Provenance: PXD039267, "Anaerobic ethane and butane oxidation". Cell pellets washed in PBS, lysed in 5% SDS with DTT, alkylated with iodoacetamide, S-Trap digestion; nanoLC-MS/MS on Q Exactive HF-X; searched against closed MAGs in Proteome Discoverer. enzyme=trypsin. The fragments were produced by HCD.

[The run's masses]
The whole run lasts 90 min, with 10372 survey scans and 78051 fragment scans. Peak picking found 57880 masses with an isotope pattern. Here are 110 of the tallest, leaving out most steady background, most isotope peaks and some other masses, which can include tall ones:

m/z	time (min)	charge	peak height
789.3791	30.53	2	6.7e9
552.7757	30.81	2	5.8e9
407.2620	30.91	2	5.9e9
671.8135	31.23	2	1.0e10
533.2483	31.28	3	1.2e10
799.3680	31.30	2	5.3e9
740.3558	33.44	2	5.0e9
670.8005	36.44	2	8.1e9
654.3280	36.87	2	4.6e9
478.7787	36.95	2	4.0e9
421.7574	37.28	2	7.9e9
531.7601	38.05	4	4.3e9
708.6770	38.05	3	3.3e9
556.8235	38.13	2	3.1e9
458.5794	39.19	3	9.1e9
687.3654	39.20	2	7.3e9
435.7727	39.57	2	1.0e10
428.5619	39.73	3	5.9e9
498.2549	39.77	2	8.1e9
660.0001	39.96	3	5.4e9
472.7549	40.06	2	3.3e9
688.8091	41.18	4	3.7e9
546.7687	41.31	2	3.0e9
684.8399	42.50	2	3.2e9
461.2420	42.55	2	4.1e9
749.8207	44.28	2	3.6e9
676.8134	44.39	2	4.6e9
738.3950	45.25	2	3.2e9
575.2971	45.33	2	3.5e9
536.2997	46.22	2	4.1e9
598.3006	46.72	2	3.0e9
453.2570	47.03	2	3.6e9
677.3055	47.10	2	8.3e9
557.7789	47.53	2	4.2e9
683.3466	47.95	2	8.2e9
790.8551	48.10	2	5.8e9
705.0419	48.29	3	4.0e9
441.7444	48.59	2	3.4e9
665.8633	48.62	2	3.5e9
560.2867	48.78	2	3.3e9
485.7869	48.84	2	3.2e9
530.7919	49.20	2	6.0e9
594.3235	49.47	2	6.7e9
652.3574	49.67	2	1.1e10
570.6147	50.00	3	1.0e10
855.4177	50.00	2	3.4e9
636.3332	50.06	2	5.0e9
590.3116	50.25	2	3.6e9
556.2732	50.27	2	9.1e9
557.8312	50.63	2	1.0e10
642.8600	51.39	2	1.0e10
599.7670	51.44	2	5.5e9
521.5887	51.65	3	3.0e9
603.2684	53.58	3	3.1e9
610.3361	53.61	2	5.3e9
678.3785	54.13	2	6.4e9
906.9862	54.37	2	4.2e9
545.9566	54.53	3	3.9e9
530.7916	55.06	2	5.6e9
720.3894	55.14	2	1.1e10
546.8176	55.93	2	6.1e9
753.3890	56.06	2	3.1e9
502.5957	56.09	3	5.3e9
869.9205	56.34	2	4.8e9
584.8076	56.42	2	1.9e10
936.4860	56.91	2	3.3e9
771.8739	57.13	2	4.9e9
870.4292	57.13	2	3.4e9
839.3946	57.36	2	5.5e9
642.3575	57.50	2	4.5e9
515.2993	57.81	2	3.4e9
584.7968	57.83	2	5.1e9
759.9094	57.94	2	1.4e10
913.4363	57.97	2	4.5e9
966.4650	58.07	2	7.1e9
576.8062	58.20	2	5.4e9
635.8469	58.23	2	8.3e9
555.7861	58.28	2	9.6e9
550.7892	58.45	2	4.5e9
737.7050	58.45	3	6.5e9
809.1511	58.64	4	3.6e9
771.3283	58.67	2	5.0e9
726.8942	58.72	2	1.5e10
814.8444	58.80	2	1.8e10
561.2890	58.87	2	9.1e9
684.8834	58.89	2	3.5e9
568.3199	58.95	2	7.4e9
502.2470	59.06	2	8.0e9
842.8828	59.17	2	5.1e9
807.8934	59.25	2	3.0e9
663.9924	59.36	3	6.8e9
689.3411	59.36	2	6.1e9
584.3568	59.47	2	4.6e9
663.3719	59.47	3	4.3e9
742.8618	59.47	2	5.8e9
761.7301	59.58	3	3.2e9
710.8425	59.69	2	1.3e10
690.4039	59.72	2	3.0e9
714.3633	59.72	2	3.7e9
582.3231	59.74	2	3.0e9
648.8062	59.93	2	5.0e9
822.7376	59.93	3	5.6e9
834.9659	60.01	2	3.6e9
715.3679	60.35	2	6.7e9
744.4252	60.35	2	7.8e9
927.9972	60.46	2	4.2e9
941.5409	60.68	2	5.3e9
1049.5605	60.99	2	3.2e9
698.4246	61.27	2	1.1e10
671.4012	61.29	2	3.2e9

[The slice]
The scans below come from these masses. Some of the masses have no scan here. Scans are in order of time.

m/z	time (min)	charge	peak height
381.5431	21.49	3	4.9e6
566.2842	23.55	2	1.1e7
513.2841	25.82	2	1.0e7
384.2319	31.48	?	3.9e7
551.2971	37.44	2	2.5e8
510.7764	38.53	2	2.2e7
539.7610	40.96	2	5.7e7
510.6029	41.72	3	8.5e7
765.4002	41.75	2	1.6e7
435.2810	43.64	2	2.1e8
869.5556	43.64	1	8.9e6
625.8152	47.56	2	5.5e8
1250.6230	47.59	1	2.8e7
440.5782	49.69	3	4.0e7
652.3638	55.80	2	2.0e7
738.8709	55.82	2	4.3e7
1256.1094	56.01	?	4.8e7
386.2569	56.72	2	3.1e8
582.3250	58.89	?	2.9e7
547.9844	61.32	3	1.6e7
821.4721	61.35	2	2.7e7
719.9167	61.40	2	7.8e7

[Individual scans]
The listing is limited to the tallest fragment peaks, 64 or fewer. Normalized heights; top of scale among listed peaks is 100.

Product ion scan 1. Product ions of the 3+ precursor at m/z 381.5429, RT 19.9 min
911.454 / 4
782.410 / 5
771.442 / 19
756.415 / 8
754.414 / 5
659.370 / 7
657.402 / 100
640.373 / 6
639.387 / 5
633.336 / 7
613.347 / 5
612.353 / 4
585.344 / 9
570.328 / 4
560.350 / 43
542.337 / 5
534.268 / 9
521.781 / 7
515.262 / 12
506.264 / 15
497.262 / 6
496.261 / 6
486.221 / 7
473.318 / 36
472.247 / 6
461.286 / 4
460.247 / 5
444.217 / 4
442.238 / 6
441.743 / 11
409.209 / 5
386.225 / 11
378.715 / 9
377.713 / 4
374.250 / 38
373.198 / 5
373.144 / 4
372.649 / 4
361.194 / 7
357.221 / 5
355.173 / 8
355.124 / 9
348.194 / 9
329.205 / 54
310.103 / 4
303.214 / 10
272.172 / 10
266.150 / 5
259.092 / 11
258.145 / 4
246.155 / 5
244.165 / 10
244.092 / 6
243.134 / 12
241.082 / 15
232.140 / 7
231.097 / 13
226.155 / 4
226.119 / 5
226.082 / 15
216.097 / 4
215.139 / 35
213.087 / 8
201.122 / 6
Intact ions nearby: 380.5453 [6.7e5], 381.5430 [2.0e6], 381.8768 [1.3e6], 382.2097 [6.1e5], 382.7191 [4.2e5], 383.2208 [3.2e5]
First choice: no peptide assigned

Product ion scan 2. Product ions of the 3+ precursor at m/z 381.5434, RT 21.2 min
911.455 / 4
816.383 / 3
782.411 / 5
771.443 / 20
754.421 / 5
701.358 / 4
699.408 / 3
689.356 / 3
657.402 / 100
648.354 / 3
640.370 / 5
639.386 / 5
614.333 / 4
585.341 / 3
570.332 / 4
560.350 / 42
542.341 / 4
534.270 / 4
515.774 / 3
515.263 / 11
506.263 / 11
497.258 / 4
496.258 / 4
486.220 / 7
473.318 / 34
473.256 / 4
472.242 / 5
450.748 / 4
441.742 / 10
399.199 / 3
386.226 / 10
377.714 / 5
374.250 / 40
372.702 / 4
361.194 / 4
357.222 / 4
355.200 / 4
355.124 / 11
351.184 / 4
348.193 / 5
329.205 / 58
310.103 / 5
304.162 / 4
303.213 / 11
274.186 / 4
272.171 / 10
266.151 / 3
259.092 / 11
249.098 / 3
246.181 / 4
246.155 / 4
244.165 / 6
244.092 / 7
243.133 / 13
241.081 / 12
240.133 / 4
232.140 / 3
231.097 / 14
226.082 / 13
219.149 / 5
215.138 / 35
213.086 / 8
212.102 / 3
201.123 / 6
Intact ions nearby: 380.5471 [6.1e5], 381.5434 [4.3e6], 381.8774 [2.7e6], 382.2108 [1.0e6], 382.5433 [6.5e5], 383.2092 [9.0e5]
First choice: unknown

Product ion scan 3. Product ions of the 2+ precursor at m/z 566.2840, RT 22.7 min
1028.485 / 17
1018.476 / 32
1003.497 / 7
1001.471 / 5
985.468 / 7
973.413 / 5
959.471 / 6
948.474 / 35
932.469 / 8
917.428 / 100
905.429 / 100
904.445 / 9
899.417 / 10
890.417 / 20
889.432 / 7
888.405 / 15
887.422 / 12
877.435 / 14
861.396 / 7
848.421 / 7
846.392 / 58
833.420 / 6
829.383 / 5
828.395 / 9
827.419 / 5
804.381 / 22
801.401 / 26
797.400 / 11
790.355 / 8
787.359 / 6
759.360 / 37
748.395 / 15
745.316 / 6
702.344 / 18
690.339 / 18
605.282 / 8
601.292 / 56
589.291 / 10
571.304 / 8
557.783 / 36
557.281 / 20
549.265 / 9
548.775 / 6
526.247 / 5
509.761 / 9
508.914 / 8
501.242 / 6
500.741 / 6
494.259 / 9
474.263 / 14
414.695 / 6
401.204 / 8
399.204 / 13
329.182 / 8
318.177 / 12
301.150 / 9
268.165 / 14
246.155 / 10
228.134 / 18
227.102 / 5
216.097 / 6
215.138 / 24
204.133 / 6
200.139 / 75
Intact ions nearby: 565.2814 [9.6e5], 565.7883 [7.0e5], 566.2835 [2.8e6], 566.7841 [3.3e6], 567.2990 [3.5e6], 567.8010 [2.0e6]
First choice: ITASGTPEEAR
P(correct): 99%
Labelled peaks: 917.428: y9, 846.392: y8, 601.292: y5, 759.360: y7, 1018.476: y10, 215.138: b2, 557.281: prec-H2O²⁺, 702.344: y6, 268.165: b3-H2O, 899.417: y9-H2O, 246.155: y2, 301.150: y5²⁺, 501.242: y10-H2O²⁺+i, 414.695: y8-H2O²⁺, 500.741: y10-H2O²⁺, 216.097: int ASG, 227.102: int PE

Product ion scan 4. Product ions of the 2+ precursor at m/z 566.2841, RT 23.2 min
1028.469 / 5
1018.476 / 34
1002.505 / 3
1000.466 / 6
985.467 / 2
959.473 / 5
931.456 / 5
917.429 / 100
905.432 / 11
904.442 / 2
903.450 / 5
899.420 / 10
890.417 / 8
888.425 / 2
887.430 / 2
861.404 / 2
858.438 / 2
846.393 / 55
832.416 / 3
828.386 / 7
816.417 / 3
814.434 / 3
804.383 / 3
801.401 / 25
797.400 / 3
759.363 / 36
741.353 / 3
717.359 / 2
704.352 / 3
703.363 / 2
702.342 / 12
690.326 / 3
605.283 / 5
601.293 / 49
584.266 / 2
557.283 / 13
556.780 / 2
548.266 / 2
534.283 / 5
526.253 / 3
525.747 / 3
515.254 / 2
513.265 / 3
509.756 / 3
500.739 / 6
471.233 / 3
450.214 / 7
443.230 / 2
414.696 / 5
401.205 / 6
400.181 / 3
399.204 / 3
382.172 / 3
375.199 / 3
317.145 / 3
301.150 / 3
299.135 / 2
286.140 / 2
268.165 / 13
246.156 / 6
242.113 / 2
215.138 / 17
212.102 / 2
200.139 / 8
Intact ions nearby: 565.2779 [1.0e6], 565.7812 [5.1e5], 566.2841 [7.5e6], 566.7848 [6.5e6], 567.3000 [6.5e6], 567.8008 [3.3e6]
The same precursor as scan 3 and at about the same time. Recurring here: that scan's y2, y5, y5²⁺, y6, y7, y8, y9 and y10.
First choice: ITASGTPEEAR
P(correct): 99%
Labelled peaks: 917.429: y9, 846.393: y8, 601.293: y5, 759.363: y7, 1018.476: y10, 215.138: b2, 557.283: prec-H2O²⁺, 268.165: b3-H2O, 702.342: y6, 899.420: y9-H2O, 828.386: y8-H2O, 450.214: y9-H2O²⁺, 1000.466: y10-H2O, 500.739: y10-H2O²⁺, 246.156: y2, 414.696: y8-H2O²⁺, 317.145: int TASG, 301.150: y5²⁺, 375.199: y3, 513.265: b6-H2O, 741.353: y7-H2O, 584.266: y5-NH3

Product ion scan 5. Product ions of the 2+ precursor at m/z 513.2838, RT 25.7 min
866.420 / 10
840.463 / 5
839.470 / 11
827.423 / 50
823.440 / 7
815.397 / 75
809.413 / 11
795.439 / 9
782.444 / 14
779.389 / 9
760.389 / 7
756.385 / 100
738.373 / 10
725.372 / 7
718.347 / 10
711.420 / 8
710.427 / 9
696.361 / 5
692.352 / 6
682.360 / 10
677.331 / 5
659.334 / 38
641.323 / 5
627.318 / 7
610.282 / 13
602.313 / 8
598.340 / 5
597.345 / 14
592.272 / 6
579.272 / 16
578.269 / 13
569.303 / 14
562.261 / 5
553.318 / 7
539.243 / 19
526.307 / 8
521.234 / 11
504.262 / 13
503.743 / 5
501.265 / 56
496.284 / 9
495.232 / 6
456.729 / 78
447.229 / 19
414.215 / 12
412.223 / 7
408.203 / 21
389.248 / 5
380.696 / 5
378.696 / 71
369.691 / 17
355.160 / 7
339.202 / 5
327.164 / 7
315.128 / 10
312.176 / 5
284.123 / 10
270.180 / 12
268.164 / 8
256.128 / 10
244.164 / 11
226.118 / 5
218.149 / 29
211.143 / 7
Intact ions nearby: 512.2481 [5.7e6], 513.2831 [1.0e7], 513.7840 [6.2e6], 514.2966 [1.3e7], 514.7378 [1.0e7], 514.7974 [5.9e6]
First choice: VVAPGTPADAK
P(correct): 99%
Labelled peaks: 756.385: y8, 378.696: y8²⁺, 501.265: y5, 827.423: y9, 659.334: y7, 218.149: y2, 539.243: int PGTPAD, 369.691: y8-H2O²⁺, 270.180: b3, 414.215: y9²⁺, 809.413: y9-H2O, 284.123: int PAD, 738.373: y8-H2O, 256.128: int PGT, 602.313: y6, 268.164: int VAP, 355.160: int PADA, 327.164: int APGT, 641.323: y7-H2O, 226.118: int APG

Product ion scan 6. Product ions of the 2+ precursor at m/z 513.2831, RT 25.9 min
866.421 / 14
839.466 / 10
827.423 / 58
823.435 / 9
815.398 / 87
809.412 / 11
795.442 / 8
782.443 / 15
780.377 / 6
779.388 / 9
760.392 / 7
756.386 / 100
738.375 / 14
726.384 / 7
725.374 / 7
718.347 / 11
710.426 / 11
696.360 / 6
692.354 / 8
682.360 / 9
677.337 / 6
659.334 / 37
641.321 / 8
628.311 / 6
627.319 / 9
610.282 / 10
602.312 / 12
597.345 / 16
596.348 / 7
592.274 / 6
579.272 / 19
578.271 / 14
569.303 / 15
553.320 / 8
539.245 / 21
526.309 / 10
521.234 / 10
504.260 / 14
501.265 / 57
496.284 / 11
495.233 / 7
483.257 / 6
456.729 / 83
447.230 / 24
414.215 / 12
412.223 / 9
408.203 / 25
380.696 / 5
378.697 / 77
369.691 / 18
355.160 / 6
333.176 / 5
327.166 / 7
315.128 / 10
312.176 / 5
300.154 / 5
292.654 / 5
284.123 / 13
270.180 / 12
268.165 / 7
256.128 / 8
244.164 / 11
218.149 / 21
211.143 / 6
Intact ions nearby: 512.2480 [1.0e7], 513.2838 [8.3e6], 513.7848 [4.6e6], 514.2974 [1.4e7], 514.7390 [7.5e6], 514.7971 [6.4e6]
Same precursor as scan 5 and at about the same time. Shared peaks include scan 5's y2, y5, y6, y7, y8, y8²⁺, y9 and y9²⁺.
First choice: VVAPGTPADAK
P(correct): 99%
Labelled peaks: 756.386: y8, 378.697: y8²⁺, 827.423: y9, 501.265: y5, 659.334: y7, 218.149: y2, 539.245: int PGTPAD, 369.691: y8-H2O²⁺, 738.375: y8-H2O, 284.123: int PAD, 270.180: b3, 602.312: y6, 414.215: y9²⁺, 809.412: y9-H2O, 256.128: int PGT, 641.321: y7-H2O, 268.165: int VAP, 327.166: int APGT, 355.160: int PADA, 483.257: y5-H2O, 292.654: y6-H2O²⁺, 333.176: y3

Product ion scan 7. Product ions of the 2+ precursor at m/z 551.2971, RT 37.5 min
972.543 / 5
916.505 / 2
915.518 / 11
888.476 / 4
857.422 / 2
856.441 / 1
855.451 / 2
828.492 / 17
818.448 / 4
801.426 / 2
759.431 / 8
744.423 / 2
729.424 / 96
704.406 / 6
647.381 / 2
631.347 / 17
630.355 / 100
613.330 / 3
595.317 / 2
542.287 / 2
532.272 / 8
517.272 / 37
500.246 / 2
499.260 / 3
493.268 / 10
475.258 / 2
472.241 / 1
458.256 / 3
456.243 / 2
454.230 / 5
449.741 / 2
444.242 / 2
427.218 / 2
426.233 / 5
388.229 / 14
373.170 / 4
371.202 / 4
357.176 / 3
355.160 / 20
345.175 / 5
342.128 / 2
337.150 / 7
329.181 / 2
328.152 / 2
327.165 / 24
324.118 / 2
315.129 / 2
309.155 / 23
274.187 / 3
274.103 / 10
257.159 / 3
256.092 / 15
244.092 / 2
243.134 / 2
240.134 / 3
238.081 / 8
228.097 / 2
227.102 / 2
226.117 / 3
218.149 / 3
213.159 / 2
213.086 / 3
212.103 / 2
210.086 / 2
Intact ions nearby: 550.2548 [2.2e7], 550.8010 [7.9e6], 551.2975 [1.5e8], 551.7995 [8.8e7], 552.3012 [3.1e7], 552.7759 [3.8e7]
First choice: EGSVVIENVR
P(correct): 99%
Labelled peaks: 630.355: y5, 729.424: y6, 517.272: y4, 355.160: b4-H2O, 828.492: y7, 256.092: b3-H2O, 388.229: y3, 915.518: y8, 274.103: b3, 454.230: b5-H2O, 345.175: a4, 972.543: y9, 373.170: b4, 371.202: y3-NH3, 274.187: y2, 613.330: y5-NH3, 357.176: int IEN, 257.159: y2-NH3, 499.260: y4-H2O, 500.246: y4-NH3, 444.242: a5, 456.243: int VIEN, 243.134: int IE, 244.092: int EN, 213.159: int VI, 542.287: prec-H2O²⁺, 472.241: b5

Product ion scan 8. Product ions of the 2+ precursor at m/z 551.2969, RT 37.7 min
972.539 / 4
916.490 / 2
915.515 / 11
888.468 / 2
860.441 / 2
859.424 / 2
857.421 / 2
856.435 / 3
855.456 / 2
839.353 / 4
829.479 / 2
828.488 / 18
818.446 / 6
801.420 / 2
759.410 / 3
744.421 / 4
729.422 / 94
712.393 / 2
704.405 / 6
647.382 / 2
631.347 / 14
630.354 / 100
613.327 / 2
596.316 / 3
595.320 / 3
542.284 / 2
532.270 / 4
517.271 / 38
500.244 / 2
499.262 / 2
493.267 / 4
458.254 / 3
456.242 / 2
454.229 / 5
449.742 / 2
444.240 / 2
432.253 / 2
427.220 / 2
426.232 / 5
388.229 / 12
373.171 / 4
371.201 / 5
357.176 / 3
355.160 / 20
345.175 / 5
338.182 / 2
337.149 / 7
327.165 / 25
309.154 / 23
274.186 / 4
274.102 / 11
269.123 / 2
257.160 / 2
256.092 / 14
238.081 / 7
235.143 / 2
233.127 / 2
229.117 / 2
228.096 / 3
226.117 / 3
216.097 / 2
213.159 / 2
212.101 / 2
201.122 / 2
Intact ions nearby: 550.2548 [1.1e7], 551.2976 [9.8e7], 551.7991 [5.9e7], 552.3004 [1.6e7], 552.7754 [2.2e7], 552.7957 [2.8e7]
Same precursor as scan 7 and at about the same time. Recurring here: scan 7's y2, y3, y4, y5, y6, y7, y8 and y9.
First choice: EGSVVIENVR
P(correct): 99%
Labelled peaks: 630.354: y5, 729.422: y6, 517.271: y4, 355.160: b4-H2O, 828.488: y7, 256.092: b3-H2O, 388.229: y3, 915.515: y8, 274.102: b3, 454.229: b5-H2O, 345.175: a4, 371.201: y3-NH3, 274.186: y2, 373.171: b4, 972.539: y9, 357.176: int IEN, 213.159: int VI, 613.327: y5-NH3, 500.244: y4-NH3, 257.160: y2-NH3, 456.242: int VIEN, 712.393: y6-NH3, 499.262: y4-H2O

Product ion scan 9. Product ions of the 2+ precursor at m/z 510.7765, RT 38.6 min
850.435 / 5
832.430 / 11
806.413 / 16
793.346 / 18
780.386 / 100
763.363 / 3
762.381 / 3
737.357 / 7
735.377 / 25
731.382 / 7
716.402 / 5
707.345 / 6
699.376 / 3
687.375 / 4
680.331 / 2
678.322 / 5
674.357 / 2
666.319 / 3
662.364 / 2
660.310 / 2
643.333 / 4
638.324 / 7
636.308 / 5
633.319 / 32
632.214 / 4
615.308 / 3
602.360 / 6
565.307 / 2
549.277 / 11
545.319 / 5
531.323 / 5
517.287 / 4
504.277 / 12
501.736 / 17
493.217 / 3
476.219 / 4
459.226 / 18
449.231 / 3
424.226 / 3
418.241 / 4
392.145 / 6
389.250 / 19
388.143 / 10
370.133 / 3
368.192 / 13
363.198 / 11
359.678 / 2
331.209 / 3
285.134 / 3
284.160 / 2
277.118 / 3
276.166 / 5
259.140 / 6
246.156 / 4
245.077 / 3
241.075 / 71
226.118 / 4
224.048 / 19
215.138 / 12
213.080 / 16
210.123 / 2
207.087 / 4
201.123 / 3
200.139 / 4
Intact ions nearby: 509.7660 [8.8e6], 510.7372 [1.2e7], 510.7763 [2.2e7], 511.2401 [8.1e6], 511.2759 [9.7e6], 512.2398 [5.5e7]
First choice: TLAPQFSTR
P(correct): 75%
Labelled peaks: 735.377: y6, 806.413: y7, 368.192: y6²⁺, 215.138: b2, 363.198: y3, 638.324: y5, 259.140: y2-NH3, 276.166: y2, 359.678: y6-NH3²⁺

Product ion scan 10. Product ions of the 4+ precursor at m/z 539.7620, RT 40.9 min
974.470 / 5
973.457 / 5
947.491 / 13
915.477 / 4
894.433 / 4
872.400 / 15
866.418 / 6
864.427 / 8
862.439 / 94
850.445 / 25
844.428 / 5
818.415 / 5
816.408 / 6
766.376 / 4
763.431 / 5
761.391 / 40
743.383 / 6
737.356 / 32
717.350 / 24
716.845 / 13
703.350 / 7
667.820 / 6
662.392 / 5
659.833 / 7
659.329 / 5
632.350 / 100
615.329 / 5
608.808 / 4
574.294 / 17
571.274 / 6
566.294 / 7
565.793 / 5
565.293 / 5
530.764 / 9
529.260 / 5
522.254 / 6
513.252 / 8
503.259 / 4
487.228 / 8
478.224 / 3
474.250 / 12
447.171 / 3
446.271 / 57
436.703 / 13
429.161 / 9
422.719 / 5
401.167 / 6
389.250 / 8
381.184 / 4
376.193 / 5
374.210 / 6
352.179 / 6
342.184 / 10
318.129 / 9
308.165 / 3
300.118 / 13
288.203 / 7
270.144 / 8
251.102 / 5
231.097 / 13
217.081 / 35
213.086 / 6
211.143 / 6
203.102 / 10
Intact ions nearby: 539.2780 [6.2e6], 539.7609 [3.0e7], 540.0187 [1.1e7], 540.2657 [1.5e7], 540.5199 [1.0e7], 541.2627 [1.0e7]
First choice: no confident match

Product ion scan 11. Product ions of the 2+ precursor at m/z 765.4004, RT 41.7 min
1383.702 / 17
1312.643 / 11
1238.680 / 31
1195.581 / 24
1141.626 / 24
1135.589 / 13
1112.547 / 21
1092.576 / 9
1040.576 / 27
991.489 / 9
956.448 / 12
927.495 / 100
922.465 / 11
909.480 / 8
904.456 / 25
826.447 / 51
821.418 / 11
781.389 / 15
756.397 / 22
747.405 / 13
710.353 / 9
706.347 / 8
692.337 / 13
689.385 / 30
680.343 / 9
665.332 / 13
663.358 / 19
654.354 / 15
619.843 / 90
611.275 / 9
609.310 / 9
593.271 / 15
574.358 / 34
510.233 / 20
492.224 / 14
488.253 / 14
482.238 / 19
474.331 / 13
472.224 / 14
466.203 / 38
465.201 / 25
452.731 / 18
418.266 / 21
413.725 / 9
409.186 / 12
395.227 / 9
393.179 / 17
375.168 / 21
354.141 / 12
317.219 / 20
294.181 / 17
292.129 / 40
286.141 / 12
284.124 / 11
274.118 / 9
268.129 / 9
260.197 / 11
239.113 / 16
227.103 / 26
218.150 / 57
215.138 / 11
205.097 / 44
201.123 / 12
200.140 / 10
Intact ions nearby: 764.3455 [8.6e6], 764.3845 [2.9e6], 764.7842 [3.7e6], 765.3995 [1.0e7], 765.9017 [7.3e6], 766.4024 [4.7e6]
First choice: FGSPTITHDGVTVAK
P(correct): 99%
Labelled peaks: 927.495: y9, 619.843: y12²⁺, 218.150: y2, 826.447: y8, 205.097: b2, 292.129: b3, 574.358: y6, 1238.680: y12, 689.385: y7, 1040.576: y10, 1141.626: y11, 1195.581: b12-H2O, 756.397: prec-H2O²⁺, 418.266: y4, 1112.547: b11, 317.219: y3, 663.358: y13²⁺, 1383.702: b14, 239.113: int TH, 654.354: y13-H2O²⁺, 472.224: b5-H2O, 201.123: y2-NH3, 286.141: int SPT, 409.186: int HDGV, 354.141: int THD, 956.448: b9, 1312.643: b13, 215.138: int TI, 200.140: y2-H2O, 413.725: y8²⁺, 274.118: b3-H2O, 268.129: int SPT-H2O, 909.480: y9-H2O

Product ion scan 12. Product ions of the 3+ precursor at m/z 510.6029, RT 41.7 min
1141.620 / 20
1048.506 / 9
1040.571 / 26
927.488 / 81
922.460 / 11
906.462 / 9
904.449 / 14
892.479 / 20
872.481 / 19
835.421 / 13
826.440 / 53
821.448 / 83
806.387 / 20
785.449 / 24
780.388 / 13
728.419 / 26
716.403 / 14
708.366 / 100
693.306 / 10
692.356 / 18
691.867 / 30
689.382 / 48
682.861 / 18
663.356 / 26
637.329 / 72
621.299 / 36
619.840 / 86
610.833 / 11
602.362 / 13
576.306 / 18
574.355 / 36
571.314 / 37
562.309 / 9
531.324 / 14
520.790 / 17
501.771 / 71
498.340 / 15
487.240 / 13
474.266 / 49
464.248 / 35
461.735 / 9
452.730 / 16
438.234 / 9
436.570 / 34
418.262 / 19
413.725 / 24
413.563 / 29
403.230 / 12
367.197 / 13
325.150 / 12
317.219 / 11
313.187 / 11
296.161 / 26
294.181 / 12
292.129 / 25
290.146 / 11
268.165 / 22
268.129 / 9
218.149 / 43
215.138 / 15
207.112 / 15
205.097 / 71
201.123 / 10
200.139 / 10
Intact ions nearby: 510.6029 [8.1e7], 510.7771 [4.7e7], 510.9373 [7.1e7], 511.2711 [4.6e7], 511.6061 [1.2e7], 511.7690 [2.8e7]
The same neutral mass as scan 11, in a different charge state and at about the same time. Recurring here: scan 11's y7, y8, y8²⁺, y9, y10, y11, y12²⁺ and y13²⁺.
First choice: FGSPTITHDGVTVAK
P(correct): 99%
Labelled peaks: 619.840: y12²⁺, 927.488: y9, 205.097: b2, 826.440: y8, 689.382: y7, 218.149: y2, 571.314: y11²⁺, 574.355: y6, 464.248: y9²⁺, 691.867: y14²⁺, 413.563: y12³⁺, 663.356: y13²⁺, 1040.571: y10, 292.129: b3, 413.725: y8²⁺, 1141.620: y11, 418.262: y4, 682.861: y14-H2O²⁺, 520.790: y10²⁺, 215.138: int TI, 317.219: y3, 610.833: y12-H2O²⁺, 200.139: y2-H2O, 201.123: y2-NH3, 562.309: y11-H2O²⁺

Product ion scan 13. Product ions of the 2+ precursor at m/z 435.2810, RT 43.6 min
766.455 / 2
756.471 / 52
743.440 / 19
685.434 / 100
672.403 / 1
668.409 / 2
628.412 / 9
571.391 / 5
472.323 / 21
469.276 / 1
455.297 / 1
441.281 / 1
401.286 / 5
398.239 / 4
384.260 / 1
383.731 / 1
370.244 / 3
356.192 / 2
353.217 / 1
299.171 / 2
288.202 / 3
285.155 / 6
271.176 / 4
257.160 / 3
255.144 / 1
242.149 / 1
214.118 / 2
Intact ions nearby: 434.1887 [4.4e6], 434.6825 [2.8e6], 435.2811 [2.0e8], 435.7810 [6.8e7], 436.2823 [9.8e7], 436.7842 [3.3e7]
First choice: LAGGVAIIR
P(correct): 99%
Labelled peaks: 685.434: y7, 756.471: y8, 472.323: y4, 628.412: y6, 285.155: int AGGV, 571.391: y5, 401.286: y3, 271.176: y2-NH3, 398.239: b5, 370.244: a5, 288.202: y2, 299.171: b4, 668.409: y7-NH3, 214.118: int GGV, 469.276: b6, 242.149: b3, 384.260: y3-NH3, 441.281: a6, 455.297: y4-NH3

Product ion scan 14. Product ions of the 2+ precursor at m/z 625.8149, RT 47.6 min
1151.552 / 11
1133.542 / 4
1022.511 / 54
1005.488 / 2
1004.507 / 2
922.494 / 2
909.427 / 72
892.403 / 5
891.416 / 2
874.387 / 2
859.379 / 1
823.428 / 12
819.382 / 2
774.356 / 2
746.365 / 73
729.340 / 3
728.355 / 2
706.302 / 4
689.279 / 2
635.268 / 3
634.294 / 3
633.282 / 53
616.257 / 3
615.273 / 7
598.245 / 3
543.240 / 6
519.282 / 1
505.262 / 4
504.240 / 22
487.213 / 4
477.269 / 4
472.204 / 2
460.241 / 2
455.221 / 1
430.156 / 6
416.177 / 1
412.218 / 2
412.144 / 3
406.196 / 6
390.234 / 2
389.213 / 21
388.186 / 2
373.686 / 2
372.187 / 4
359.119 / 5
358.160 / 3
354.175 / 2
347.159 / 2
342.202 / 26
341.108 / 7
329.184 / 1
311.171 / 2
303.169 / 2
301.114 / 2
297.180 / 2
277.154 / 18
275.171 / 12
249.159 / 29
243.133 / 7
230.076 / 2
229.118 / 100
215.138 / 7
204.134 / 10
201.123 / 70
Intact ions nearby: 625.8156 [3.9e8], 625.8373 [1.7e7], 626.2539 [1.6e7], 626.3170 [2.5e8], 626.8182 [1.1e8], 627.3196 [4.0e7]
First choice: VELYIDAGDQK
P(correct): 99%
Labelled peaks: 229.118: b2, 746.365: y7, 909.427: y8, 201.123: a2, 1022.511: y9, 633.282: y6, 249.159: int LY-CO, 342.202: b3, 277.154: int LY, 275.171: y2, 1151.552: y10, 615.273: y6-H2O, 215.138: int EL-CO, 243.133: int EL, 406.196: int ELY, 359.119: int DAGD, 892.403: y8-NH3, 477.269: a4, 372.187: y3-H2O, 505.262: b4, 1133.542: y10-H2O, 616.257: y6-NH3, 729.340: y7-NH3, 728.355: y7-H2O, 1004.507: y9-H2O, 301.114: int GDQ, 1005.488: y9-NH3, 388.186: int ELY-H2O, 891.416: y8-H2O, 390.234: int LYI, 373.686: y7²⁺, 519.282: int ELYI, 455.221: y8²⁺

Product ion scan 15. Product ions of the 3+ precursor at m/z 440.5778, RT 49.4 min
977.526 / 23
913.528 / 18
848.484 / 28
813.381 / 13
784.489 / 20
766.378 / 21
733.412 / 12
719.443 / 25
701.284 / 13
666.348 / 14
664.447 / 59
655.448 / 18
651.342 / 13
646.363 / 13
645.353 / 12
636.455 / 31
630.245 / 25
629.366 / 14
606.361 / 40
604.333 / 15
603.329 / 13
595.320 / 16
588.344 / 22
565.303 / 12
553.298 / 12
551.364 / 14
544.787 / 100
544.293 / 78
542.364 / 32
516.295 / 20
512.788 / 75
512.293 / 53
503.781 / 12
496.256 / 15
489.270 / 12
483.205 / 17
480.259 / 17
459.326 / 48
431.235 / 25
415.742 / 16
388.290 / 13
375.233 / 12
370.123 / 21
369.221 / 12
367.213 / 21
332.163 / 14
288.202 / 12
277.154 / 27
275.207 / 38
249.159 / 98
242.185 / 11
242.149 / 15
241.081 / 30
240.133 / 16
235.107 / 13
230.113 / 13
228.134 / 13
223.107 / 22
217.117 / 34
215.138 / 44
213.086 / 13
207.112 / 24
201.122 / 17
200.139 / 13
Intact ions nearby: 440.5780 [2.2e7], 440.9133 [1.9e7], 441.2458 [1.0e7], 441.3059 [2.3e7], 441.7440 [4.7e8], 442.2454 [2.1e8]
First choice: TLQEELM[Oxidation]ALKK
P(correct): 99%
Labelled peaks: 544.787: y9-NH3²⁺, 544.293: y9-H2O²⁺, 459.326: y4, 215.138: b2, 606.361: y5, 275.207: y2, 542.364: y5-CH4SO, 848.484: y7, 719.443: y6, 977.526: y8, 784.489: y7-CH4SO, 913.528: y8-CH4SO, 655.448: y6-CH4SO, 480.259: y8-H2O²⁺, 415.742: y7-H2O²⁺, 332.163: int LM[Oxidation]A, 388.290: y3, 553.298: y9²⁺, 489.270: y8²⁺

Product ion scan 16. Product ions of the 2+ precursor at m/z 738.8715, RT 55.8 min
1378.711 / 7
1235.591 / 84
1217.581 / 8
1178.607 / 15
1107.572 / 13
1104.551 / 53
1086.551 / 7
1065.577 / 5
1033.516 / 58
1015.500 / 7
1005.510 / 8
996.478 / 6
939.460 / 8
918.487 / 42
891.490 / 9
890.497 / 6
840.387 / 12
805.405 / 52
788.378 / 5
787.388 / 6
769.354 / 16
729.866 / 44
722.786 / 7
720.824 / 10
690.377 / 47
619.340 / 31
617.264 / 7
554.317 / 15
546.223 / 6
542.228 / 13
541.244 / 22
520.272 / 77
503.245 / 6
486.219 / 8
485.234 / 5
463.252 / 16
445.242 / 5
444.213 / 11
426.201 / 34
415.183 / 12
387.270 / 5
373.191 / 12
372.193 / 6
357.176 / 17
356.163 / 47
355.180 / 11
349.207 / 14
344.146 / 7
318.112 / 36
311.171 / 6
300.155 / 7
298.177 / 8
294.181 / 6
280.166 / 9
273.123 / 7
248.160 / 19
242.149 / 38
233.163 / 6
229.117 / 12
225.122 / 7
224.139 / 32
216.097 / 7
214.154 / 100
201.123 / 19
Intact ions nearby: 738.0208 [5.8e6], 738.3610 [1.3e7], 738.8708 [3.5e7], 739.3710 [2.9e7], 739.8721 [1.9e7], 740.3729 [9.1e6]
First choice: QIMADLDAVGNTTK
P(correct): 99%
Labelled peaks: 214.154: a2, 1235.591: y12, 520.272: y5, 1033.516: y10, 1104.551: y11, 805.405: y8, 690.377: y7, 356.163: b3-NH3, 729.866: prec-H2O²⁺, 918.487: y9, 242.149: b2, 318.112: int MAD, 224.139: b2-H2O, 619.340: y6, 541.244: b5-H2O, 248.160: y2, 201.123: int DL-CO, 463.252: y4, 769.354: b7-H2O, 349.207: y3, 542.228: b5-NH3, 229.117: int DL, 415.183: int ADLD, 840.387: b8-H2O, 373.191: b3, 355.180: b3-H2O, 939.460: b9-H2O, 1217.581: y12-H2O, 1015.500: y10-H2O, 300.155: int ADL, 1086.551: y11-H2O, 225.122: b2-NH3, 216.097: int NT, 344.146: int DLD, 787.388: y8-H2O, 503.245: y5-NH3, 996.478: b10-H2O, 788.378: y8-NH3, 445.242: y4-H2O

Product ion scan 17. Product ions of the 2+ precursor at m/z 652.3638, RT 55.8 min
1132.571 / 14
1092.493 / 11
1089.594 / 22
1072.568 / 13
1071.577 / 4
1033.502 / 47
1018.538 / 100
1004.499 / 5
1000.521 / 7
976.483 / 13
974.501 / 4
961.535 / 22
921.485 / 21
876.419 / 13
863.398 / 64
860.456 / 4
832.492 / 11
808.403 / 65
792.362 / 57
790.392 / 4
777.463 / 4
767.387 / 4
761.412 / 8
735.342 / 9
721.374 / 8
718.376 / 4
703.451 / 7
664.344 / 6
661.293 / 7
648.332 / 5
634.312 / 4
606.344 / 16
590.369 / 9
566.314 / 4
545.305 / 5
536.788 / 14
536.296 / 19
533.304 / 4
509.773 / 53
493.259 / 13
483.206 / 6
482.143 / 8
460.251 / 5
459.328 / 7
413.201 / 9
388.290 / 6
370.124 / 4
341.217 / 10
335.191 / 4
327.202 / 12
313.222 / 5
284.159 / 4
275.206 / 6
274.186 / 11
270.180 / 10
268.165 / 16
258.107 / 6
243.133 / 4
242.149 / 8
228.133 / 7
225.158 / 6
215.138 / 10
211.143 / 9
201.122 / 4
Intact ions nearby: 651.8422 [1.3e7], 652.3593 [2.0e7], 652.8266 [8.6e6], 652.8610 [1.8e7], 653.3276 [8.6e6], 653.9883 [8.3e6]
Compared with scan 15, the neutral mass is about 16.00 Da lighter. Shared peaks include scan 15's b2, y2, y3 and y4. Moved by the same mass, divided by the ion's charge: scan 15's y5 to 590.369, y6 to 703.451, y7 to 832.492, y8 to 961.535, y9²⁺ to 545.305.
First choice: TLQEELMALKK
P(correct): 99%
Labelled peaks: 961.535: y8, 1089.594: y9, 536.296: y9-H2O²⁺, 536.788: y9-NH3²⁺, 1072.568: y9-NH3, 832.492: y7, 215.138: b2, 590.369: y5, 703.451: y6, 459.328: y4, 388.290: y3, 275.206: y2, 545.305: y9²⁺, 1071.577: y9-H2O

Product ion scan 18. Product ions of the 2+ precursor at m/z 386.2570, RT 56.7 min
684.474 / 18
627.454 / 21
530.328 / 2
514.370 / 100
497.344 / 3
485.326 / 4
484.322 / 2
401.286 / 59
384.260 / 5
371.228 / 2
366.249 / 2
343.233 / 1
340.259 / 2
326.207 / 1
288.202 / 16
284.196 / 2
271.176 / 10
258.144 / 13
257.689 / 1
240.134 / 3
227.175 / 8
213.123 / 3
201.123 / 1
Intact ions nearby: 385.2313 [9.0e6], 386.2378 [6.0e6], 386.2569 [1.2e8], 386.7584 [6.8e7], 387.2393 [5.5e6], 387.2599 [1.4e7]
First choice: SLGLLLR
P(correct): 75%
Labelled peaks: 514.370: y4, 401.286: y3, 684.474: y6, 288.202: y2, 258.144: b3, 271.176: y2-NH3, 227.175: int LL, 384.260: y3-NH3, 497.344: y4-NH3, 240.134: b3-H2O, 284.196: int LGL, 340.259: int LLL, 371.228: b4, 343.233: a4, 201.123: b2, 257.689: y4²⁺

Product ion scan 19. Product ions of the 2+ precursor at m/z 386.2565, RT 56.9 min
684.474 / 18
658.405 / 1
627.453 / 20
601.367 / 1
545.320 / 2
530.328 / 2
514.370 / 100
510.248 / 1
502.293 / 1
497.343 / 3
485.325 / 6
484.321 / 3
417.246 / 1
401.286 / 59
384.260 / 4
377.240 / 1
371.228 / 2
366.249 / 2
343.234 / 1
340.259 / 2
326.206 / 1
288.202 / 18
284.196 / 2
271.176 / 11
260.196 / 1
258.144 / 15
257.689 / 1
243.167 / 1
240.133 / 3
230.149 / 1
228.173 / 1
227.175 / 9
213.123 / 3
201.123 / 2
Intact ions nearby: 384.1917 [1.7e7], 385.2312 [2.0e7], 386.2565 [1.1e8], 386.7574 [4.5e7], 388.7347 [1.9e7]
First choice: SLGLLLR
P(correct): 80%
Labelled peaks: 514.370: y4, 401.286: y3, 684.474: y6, 288.202: y2, 258.144: b3, 271.176: y2-NH3, 227.175: int LL, 384.260: y3-NH3, 497.343: y4-NH3, 240.133: b3-H2O, 201.123: b2, 284.196: int LGL, 340.259: int LLL, 371.228: b4, 343.234: a4, 257.689: y4²⁺, 230.149: a3

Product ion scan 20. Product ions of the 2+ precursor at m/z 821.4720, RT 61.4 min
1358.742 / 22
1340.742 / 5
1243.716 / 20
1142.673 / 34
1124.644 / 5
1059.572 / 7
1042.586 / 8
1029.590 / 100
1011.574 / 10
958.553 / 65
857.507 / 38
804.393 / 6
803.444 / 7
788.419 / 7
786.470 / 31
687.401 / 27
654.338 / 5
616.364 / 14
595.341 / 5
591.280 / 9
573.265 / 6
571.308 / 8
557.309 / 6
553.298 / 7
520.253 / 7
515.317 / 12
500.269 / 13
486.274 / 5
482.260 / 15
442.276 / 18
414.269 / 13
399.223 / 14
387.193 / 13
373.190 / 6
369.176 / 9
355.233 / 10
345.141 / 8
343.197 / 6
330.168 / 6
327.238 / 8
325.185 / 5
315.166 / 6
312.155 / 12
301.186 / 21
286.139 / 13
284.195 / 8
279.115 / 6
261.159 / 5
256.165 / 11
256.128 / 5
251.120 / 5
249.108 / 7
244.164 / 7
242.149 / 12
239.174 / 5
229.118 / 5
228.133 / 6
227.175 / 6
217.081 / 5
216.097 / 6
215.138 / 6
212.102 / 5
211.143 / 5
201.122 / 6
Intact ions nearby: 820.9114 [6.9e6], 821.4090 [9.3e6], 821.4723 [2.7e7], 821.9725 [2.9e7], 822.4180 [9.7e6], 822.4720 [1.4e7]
First choice: N[Deamidated]GIDIVATAVATTLGPK
P(correct): 80%
Alternative assignments: NGIDIVATAVATTLGPK selected as M+1 (10%)
Labelled peaks under the best match: 1029.590: y11, 958.553: y10, 857.507: y9, 786.470: y8, 687.401: y7, 301.186: y3, 399.223: int GIDI, 616.364: y6, 286.139: b3, 414.269: y4, 515.317: y5, 242.149: int AVA, 1011.574: y11-H2O, 284.195: int IVA, 244.164: y2, 343.197: int VATA, 201.122: int ID-CO, 215.138: int TL, 229.118: int ID

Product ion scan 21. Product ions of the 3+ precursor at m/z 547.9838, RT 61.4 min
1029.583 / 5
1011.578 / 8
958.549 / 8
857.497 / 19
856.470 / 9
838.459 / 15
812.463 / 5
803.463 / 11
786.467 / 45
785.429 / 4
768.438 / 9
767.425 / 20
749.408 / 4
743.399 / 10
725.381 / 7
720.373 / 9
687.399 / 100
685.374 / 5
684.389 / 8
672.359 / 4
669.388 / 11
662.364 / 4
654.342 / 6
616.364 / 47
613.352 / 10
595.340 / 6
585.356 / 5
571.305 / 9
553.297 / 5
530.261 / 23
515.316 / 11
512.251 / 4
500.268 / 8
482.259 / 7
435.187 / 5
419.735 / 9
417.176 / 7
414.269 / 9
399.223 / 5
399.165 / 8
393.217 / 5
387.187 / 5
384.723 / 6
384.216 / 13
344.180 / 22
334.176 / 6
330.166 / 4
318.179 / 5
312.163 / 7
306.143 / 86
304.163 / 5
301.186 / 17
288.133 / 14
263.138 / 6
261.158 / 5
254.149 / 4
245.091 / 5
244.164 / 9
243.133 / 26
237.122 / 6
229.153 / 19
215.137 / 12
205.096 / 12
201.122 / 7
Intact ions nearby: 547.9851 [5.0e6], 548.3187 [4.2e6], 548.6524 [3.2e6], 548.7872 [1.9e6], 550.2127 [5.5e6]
First choice: NGIDIVATAVATTLGPK selected as M+1
P(correct): 85%
Labelled peaks: 687.399: y7, 616.364: y6, 786.467: y8, 857.497: y9, 301.186: y3, 515.316: y5, 669.388: y7-H2O, 244.164: y2, 414.269: y4, 958.549: y10, 1011.578: y11-H2O, 1029.583: y11, 399.223: int GIDI

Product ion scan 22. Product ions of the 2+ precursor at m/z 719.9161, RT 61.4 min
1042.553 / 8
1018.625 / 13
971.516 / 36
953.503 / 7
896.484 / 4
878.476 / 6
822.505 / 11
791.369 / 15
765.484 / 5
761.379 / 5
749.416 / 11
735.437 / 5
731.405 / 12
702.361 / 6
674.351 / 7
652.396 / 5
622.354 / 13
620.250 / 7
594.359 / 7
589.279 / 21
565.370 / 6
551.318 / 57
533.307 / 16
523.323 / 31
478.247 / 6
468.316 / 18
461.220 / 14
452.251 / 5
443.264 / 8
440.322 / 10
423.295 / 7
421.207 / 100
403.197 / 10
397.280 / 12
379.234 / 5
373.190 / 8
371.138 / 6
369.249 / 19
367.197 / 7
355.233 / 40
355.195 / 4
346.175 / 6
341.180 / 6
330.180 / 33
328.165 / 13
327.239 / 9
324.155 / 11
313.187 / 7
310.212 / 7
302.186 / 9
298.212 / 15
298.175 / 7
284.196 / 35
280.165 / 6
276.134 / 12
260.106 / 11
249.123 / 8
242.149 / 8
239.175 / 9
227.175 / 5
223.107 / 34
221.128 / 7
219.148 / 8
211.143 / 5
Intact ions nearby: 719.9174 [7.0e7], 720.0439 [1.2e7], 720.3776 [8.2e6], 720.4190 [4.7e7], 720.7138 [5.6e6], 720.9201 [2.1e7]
First choice: VAILAPLSGPVPTFG
P(correct): 99%
Labelled peaks: 421.207: y4, 551.318: int PLSGPV, 971.516: y10, 284.196: b3, 223.107: y2, 369.249: int AILA, 468.316: b5, 298.212: int AIL, 1018.625: b11, 328.165: int PTF-H2O, 397.280: b4, 822.505: b9, 324.155: y3, 403.197: y4-H2O, 440.322: a5, 1042.553: y11, 674.351: y7, 953.503: y10-H2O, 298.175: int PLS, 341.180: int SGPV, 565.370: b6, 346.175: int PTF, 280.165: int PLS-H2O, 765.484: b8, 452.251: int PLSGP, 761.379: y8, 355.195: int PLSG

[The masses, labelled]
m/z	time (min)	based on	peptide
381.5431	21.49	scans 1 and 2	no label
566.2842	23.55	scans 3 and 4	ITASGTPEEAR
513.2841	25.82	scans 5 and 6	VVAPGTPADAK
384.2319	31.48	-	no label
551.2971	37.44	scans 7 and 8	EGSVVIENVR
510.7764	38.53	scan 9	TLAPQFSTR (uncertain)
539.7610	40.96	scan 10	no label
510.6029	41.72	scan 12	FGSPTITHDGVTVAK
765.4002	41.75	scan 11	FGSPTITHDGVTVAK
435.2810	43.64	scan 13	LAGGVAIIR
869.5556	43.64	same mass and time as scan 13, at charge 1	LAGGVAIIR
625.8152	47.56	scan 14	VELYIDAGDQK
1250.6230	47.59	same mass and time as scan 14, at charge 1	VELYIDAGDQK
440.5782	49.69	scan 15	TLQEELM[Oxidation]ALKK
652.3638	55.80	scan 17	TLQEELMALKK
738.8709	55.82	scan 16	QIMADLDAVGNTTK
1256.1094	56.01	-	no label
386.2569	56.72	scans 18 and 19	SLGLLLR (uncertain)
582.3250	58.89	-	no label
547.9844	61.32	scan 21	NGIDIVATAVATTLGPK selected as M+1
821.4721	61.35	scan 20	N[Deamidated]GIDIVATAVATTLGPK (uncertain)
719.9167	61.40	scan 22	VAILAPLSGPVPTFG